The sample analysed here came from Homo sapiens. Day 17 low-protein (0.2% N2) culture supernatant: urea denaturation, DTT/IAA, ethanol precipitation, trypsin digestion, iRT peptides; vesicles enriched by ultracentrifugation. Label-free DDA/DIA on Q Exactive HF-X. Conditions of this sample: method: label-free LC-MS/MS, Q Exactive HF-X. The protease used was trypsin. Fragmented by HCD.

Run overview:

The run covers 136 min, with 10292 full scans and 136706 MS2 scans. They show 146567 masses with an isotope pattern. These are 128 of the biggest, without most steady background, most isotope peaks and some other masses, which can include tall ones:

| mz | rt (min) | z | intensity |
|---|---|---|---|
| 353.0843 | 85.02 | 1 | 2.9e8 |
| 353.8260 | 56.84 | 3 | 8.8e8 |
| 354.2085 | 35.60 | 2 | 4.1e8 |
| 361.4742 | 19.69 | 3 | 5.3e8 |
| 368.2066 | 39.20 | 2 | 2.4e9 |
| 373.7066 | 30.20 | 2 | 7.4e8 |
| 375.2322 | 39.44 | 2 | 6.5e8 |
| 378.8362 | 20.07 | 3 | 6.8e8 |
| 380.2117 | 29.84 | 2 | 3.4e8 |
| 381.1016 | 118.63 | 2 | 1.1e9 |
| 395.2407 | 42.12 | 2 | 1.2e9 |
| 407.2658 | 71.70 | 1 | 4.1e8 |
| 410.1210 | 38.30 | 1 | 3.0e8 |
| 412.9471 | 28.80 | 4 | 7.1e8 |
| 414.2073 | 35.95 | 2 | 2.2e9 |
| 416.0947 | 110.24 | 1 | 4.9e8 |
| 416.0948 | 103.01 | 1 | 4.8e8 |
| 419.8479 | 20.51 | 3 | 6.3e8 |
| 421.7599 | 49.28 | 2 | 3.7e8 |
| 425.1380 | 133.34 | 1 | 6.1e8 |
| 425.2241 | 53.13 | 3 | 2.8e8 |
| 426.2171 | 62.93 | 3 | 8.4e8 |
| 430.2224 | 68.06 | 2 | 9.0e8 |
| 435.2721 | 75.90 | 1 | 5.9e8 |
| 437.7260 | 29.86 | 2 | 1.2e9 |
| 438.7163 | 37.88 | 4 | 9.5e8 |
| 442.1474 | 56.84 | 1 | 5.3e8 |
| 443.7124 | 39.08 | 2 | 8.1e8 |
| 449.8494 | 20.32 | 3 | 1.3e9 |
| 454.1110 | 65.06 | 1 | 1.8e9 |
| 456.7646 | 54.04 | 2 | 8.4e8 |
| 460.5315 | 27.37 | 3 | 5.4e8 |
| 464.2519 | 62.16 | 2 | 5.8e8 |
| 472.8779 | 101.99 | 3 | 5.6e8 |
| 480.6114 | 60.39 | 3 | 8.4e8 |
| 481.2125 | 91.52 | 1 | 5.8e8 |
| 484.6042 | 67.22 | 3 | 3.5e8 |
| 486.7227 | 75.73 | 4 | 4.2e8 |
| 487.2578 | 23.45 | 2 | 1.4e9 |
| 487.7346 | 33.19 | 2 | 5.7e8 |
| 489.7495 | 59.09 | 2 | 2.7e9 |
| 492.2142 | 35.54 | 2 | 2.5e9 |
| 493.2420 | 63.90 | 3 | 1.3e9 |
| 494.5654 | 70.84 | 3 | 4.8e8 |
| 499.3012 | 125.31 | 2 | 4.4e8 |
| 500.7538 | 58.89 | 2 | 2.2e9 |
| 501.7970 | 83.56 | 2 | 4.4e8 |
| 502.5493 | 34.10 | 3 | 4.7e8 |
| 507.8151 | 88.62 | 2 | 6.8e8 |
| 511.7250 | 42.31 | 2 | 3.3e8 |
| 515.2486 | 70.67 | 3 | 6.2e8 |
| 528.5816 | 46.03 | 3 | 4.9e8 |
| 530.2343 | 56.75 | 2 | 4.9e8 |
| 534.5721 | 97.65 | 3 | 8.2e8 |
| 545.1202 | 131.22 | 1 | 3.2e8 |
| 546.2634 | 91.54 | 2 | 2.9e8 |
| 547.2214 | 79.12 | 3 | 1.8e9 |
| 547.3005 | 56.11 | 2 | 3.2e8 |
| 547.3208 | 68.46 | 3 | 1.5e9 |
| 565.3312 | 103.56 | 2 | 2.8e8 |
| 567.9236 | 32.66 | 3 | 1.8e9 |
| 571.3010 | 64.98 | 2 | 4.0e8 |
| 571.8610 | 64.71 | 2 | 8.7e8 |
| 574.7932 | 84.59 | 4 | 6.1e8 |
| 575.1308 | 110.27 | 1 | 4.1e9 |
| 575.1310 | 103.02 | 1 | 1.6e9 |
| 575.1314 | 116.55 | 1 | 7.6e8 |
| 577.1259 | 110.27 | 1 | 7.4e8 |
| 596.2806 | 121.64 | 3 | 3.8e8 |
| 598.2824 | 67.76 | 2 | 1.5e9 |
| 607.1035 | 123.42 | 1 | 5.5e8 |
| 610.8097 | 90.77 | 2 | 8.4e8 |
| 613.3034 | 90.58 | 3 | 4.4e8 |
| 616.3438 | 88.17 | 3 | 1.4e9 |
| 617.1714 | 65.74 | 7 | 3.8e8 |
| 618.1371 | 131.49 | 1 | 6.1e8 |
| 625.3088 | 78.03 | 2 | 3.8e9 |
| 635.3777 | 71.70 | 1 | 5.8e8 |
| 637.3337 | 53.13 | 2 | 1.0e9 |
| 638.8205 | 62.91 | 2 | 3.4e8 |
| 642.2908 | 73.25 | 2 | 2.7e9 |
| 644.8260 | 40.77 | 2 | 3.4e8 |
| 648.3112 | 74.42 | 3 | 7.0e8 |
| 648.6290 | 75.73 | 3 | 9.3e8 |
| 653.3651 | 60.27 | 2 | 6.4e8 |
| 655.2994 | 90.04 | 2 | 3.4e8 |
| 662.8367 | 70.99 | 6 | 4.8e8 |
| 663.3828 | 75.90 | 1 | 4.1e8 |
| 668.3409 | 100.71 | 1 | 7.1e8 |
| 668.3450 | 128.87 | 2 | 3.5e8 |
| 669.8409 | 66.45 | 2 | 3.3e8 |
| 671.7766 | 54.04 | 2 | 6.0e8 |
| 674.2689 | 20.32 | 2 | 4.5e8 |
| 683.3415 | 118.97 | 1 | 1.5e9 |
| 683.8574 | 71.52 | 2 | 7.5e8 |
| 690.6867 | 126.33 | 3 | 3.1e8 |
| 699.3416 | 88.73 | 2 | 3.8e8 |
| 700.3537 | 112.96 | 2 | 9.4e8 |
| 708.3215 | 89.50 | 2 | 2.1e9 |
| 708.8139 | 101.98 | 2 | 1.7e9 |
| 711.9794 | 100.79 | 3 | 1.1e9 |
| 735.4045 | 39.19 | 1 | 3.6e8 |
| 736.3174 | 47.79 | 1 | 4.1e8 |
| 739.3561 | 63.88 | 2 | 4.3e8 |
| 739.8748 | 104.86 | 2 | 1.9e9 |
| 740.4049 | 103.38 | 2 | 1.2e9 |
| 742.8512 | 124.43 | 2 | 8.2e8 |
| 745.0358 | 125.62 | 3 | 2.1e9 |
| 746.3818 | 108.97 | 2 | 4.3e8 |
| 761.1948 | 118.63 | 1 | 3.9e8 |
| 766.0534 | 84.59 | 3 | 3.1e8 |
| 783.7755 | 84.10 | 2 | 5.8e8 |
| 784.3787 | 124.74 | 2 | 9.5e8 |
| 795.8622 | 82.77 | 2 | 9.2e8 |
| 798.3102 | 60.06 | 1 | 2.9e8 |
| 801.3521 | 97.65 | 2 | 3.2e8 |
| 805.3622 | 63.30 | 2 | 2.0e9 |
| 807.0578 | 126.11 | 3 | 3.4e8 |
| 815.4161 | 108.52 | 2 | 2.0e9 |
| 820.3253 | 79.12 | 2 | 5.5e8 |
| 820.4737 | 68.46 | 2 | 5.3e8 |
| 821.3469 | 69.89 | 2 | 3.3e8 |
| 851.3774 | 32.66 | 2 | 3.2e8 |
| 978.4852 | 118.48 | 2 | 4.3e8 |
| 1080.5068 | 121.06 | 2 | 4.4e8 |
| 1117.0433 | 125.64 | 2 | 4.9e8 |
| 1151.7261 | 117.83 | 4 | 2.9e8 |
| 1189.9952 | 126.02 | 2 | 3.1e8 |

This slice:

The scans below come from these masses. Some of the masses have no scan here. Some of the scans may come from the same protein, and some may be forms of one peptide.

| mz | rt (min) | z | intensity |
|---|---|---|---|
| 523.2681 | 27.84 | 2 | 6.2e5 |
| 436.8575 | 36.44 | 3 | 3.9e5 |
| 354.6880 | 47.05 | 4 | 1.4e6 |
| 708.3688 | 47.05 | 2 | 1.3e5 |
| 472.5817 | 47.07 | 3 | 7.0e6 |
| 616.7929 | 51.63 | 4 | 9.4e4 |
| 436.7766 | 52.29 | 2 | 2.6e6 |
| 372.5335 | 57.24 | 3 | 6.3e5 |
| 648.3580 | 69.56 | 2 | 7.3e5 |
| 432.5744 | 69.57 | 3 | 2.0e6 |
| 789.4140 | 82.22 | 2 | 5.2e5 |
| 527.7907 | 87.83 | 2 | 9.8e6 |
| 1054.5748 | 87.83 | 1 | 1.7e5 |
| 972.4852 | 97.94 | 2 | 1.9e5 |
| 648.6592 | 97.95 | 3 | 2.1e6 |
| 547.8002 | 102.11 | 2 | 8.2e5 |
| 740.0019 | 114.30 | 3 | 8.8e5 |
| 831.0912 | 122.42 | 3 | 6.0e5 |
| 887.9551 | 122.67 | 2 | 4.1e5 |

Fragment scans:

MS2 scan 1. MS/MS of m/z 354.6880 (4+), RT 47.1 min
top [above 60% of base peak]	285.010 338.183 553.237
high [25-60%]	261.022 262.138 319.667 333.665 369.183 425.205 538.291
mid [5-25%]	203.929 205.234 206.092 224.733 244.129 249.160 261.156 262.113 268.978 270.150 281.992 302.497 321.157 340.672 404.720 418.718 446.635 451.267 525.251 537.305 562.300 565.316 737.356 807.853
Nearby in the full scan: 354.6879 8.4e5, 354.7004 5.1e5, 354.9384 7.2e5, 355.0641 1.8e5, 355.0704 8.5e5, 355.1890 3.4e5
Peak labels:
338.183,y2
451.267,y3
553.237,b5
333.665,b6++
737.356,b7
369.183,b7++
418.718,b8++
321.157,y2-NH3
562.300,y4-H2O
Top candidate: GDKDHIAVELYR
ID confidence: 0.99
Other possibilities: none
Protein: Slit homolog 2 protein (SLIT2, O94813)

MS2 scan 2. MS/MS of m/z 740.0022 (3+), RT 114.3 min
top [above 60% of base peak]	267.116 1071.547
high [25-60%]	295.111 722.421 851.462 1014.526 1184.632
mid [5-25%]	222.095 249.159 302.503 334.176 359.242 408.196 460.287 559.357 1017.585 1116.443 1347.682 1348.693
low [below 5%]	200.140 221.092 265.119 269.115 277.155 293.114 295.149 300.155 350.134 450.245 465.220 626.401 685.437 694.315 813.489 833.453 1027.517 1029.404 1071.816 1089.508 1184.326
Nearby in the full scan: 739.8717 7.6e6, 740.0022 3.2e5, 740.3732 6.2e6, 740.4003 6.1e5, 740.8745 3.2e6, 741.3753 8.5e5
Peak labels:
450.245,y4
694.315,y6
1029.404,y8
1116.443,y9
200.140,a2
Top candidate: NLQLDYNQISC(+119.00)IEDGAFR
ID confidence: 0.40
Other possibilities: none
Protein: Slit homolog 2 protein (SLIT2, O94813), if the peptide is right

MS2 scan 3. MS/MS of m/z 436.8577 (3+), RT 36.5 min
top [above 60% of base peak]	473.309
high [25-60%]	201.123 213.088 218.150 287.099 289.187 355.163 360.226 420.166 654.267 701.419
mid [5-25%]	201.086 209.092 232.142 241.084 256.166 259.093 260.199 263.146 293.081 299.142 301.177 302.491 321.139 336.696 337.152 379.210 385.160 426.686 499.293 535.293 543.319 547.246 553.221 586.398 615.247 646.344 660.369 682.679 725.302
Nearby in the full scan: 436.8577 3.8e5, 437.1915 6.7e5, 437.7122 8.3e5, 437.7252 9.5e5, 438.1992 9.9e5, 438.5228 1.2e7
Peak labels:
232.142,y2
553.221,y4
654.267,y5
725.302,y6
209.092,b2-H2O
Top candidate: EPEEVATC(+119.00)VGR
ID confidence: 0.40
Other possibilities: none
Protein: Cell surface glycoprotein MUC18 (MCAM, P43121), if the peptide is right

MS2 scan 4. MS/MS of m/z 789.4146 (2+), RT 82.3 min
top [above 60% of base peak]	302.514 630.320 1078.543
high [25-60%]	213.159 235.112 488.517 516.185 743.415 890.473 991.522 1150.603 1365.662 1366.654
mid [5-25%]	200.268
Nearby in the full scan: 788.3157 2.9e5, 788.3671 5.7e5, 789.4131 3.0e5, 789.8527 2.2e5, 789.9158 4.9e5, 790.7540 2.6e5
Peak labels:
630.320,y8
890.473,y10
991.522,y11
1078.543,y12
1365.662,y15
213.159,b2
1366.654,y15 isotope
Top candidate: LVDTASTFLGGGSAGPK
ID confidence: 0.90
Other possibilities: none
Protein: Cadherin EGF LAG seven-pass G-type receptor 1 (CELSR1, Q9NYQ6)

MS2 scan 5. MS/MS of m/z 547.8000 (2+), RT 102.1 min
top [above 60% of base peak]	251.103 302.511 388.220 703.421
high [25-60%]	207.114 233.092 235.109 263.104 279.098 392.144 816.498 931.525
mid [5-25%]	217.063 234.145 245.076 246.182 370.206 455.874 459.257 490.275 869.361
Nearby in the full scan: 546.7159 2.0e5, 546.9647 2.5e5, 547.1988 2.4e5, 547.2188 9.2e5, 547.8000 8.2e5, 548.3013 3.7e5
Peak labels:
246.182,y2
703.421,y7
816.498,y8
931.525,y9
279.098,b2
459.257,y4-NH3
251.103,a2
Top candidate: YDLGGLVMVK
ID confidence: 0.90
Other possibilities: none
Protein: Nicotinate-nucleotide pyrophosphorylase [carboxylating] (QPRT, Q15274)

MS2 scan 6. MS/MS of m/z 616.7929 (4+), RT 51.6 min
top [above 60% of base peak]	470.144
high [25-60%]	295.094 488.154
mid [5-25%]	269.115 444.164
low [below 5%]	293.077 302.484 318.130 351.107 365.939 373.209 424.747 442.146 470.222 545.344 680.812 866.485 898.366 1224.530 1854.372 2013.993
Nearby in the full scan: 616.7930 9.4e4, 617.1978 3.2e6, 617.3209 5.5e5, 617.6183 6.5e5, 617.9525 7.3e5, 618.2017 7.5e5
Peak labels: none made
Top candidate: unassigned

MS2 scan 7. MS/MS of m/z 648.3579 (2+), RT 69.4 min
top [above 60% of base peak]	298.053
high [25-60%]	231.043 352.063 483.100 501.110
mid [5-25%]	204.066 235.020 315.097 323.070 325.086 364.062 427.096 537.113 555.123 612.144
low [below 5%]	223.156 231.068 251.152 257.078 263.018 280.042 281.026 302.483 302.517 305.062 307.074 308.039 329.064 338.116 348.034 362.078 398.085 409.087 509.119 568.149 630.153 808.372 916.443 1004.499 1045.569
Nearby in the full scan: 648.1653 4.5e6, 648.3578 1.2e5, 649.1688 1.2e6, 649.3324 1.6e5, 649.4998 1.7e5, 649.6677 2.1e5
Peak labels:
1045.569,y9
251.152,b2
223.156,a2
Top candidate: HLTLIDLSNNR
ID confidence: 0.60
Other possibilities: none
Protein: Slit homolog 2 protein (SLIT2, O94813), if the peptide is right

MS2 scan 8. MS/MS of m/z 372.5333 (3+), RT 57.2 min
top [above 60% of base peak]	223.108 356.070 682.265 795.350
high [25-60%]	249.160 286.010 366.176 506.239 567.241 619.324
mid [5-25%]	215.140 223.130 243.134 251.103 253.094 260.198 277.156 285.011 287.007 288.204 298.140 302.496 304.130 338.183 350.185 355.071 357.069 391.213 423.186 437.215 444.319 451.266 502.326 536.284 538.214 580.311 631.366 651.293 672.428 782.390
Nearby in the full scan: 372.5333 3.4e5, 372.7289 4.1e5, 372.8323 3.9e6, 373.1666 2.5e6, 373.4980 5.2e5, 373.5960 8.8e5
Relative to scan 1, this peptide measures about 300.14 Da lighter. Recurring here: scan 1's y2 and y3. Shifted by that mass: that scan's b5 to 253.094 (b2 here), b7 to 437.215 (b4 here).
Peak labels:
338.183,y2
451.266,y3
580.311,y4
253.094,b2
366.176,b3
437.215,b4
536.284,b5
Top candidate: DHIAVELYR
ID confidence: 0.90
Other possibilities: none
Protein: Slit homolog 2 protein (SLIT2, O94813)

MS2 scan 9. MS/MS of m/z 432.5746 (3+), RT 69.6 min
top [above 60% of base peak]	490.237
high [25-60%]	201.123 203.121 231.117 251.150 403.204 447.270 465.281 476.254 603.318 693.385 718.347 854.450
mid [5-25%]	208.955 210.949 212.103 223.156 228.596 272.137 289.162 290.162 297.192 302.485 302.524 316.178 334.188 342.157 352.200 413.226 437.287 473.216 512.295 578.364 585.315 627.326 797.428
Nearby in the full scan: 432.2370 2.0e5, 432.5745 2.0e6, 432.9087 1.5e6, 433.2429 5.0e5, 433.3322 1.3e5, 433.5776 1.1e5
Peak labels:
289.162,y2
403.204,y3
490.237,y4
603.318,y5
718.347,y6
251.150,b2
352.200,b3
465.281,b4
578.364,b5
693.385,b6
272.137,y2-NH3
473.216,y4-NH3
585.315,y5-H2O
334.188,b3-H2O
447.270,b4-H2O
223.156,a2
437.287,a4
201.123,internal-LS
Top candidate: HLTLIDLSNNR
ID confidence: 0.99
Other possibilities: none
Protein: Slit homolog 2 protein (SLIT2, O94813)

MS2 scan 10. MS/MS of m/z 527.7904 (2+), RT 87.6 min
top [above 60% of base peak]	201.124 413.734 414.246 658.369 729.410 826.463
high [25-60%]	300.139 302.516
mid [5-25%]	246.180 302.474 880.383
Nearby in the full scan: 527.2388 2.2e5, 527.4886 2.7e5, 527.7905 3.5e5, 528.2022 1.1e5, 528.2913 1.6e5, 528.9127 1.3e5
Peak labels:
414.246,y4
658.369,y6
729.410,y7
826.463,y8
413.734,y8++
201.124,a2
300.139,internal-PAM
Top candidate: DIPAMLPAAR
ID confidence: 0.90
Other possibilities: none
Protein: Protein YIPF3 (YIPF3, Q9GZM5)

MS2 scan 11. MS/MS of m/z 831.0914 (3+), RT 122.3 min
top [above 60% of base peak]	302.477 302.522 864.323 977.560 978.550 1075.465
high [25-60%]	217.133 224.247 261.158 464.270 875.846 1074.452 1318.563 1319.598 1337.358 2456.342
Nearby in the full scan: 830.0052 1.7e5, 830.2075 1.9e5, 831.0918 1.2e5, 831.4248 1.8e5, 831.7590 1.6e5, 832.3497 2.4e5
Peak labels:
864.323,y7
1074.452,y9
1318.563,y11
464.270,b5
977.560,b10
Top candidate: AVVHGILMGVPVPFPIPEPDGC(+119.00)K
ID confidence: 0.35
Other possibilities: none
Protein: NPC intracellular cholesterol transporter 2 (NPC2, P61916), if the peptide is right

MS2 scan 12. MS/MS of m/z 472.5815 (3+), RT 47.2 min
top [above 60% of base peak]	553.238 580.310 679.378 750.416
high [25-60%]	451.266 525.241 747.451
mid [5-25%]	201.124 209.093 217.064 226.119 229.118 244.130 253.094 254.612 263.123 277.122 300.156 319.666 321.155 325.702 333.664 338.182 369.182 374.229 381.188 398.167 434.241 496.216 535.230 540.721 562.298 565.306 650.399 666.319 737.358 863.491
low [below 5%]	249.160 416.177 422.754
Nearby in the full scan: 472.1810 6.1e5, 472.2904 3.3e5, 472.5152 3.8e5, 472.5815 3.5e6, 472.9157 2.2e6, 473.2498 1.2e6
Same neutral mass as scan 1, in a different charge state and at about the same time. The peaks in common include that scan's b5, b6++, b7, b7++, y2 and y3.
Peak labels:
338.182,y2
451.266,y3
580.310,y4
679.378,y5
750.416,y6
863.491,y7
416.177,b4
553.238,b5
277.122,b5++
666.319,b6
333.664,b6++
737.358,b7
369.182,b7++
321.155,y2-NH3
434.241,y3-NH3
562.298,y4-H2O
398.167,b4-H2O
535.230,b5-H2O
525.241,a5
201.124,internal-VE-CO
229.118,internal-VE
244.130,internal-DK
253.094,internal-DH
300.156,internal-AVE
381.188,internal-KDH
496.216,internal-DKDH
Top candidate: GDKDHIAVELYR
ID confidence: 0.99
Other possibilities: none
Protein: Slit homolog 2 protein (SLIT2, O94813)

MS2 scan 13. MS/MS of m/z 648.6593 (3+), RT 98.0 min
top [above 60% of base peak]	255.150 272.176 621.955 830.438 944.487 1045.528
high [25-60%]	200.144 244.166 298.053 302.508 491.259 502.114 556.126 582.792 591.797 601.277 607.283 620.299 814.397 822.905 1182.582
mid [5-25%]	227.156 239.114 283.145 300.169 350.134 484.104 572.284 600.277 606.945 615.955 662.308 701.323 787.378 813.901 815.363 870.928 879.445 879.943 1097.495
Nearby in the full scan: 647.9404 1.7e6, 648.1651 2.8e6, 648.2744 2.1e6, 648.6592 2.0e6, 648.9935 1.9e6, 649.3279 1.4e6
Peak labels:
491.259,y5
620.299,y6
830.438,y8
944.487,y9
1045.528,y10
1182.582,y11
591.797,y11++
787.378,y14++
822.905,y15++
879.445,y16++
300.169,b2
582.792,y11-H2O++
813.901,y15-H2O++
814.397,y15-NH3++
870.928,y16-NH3++
1097.495,b9-NH3
272.176,a2
239.114,internal-HT
350.134,internal-ADY
879.943,y16++ isotope
Top candidate: WLADYLHTNPIETSGAR
ID confidence: 0.99
Other possibilities: none
Protein: Slit homolog 2 protein (SLIT2, O94813)

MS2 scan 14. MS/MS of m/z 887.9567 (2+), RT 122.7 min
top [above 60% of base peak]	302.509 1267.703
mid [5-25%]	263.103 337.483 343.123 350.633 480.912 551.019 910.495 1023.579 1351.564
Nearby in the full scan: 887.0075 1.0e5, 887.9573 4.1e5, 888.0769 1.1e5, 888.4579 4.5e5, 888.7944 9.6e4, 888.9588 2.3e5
Peak labels:
910.495,y8
1023.579,y9
1267.703,y11
263.103,b2
Top candidate: FDSSAPFLSSTTVLFR
ID confidence: 0.90
Other possibilities: none
Protein: Cadherin EGF LAG seven-pass G-type receptor 1 (CELSR1, Q9NYQ6)

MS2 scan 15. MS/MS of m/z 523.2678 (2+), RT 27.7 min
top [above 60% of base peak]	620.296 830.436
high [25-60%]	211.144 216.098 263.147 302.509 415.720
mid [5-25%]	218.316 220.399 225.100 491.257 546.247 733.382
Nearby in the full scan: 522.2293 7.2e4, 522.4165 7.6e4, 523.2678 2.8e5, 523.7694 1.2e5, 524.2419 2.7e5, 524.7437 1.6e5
Relative to scan 13, this peptide measures about 898.44 Da lighter. The peaks in common include that scan's y5, y6 and y8.
Peak labels:
491.257,y5
620.296,y6
733.382,y7
830.436,y8
415.720,y8++
216.098,b2
211.144,internal-PI
Top candidate: TNPIETSGAR
ID confidence: 0.90
Other possibilities: none
Protein: Slit homolog 2 protein (SLIT2, O94813) (or a close relative)

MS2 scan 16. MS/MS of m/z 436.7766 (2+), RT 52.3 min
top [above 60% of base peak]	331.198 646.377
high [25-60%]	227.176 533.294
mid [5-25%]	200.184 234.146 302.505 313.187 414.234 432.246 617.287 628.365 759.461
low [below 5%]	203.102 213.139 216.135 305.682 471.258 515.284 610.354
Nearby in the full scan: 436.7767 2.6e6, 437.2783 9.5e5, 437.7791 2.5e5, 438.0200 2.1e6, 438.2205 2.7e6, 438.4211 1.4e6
Peak labels:
234.146,y2
331.198,y3
432.246,y4
533.294,y5
646.377,y6
759.461,y7
227.176,b2
216.135,y2-H2O
313.187,y3-H2O
414.234,y4-H2O
515.284,y5-H2O
628.365,y6-H2O
203.102,internal-TT
Top candidate: LLLTTPSK
ID confidence: 0.99
Other possibilities: none
Protein: Slit homolog 2 protein (SLIT2, O94813)

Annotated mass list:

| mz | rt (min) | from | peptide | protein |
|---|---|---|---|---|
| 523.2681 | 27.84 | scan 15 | TNPIETSGAR | SLIT2 (or a close relative) |
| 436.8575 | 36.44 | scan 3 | EPEEVATC(+119.00)VGR (only a guess) | MCAM, if the peptide is right |
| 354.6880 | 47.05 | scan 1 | GDKDHIAVELYR | SLIT2 |
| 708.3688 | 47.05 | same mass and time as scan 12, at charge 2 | GDKDHIAVELYR | SLIT2 |
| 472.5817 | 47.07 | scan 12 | GDKDHIAVELYR | SLIT2 |
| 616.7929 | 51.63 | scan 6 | not assigned | - |
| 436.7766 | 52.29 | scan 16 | LLLTTPSK | SLIT2 |
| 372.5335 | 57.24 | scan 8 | DHIAVELYR | SLIT2 |
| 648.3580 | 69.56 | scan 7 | HLTLIDLSNNR (uncertain) | SLIT2, if the peptide is right |
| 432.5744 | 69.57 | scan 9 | HLTLIDLSNNR | SLIT2 |
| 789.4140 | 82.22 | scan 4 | LVDTASTFLGGGSAGPK | CELSR1 |
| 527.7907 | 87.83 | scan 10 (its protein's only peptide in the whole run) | DIPAMLPAAR | YIPF3 (rests on one peptide) |
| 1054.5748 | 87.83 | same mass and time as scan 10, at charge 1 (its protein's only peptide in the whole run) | DIPAMLPAAR | YIPF3 (rests on one peptide) |
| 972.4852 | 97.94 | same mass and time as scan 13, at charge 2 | WLADYLHTNPIETSGAR | SLIT2 |
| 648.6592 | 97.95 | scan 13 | WLADYLHTNPIETSGAR | SLIT2 |
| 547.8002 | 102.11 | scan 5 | YDLGGLVMVK | QPRT |
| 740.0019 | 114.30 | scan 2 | NLQLDYNQISC(+119.00)IEDGAFR (only a guess) | SLIT2, if the peptide is right |
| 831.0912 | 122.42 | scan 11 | AVVHGILMGVPVPFPIPEPDGC(+119.00)K (only a guess) | NPC2, if the peptide is right |
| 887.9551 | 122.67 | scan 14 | FDSSAPFLSSTTVLFR | CELSR1 |

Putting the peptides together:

- Scans 1, 8, 9, 12, 13, 15 and 16: 6 peptides of Slit homolog 2 protein (SLIT2, O94813). These scans cover residues 440-456, 778-788, 896-903 and 1201-1212 of its 1529 residues. 1 of the peptides could also come from a close relative. Scans 2 and 7 may belong here too.
- Scans 4 and 14: 2 peptides of Cadherin EGF LAG seven-pass G-type receptor 1 (CELSR1, Q9NYQ6). These scans cover residues 604-620 and 1324-1339 of its 3014 residues.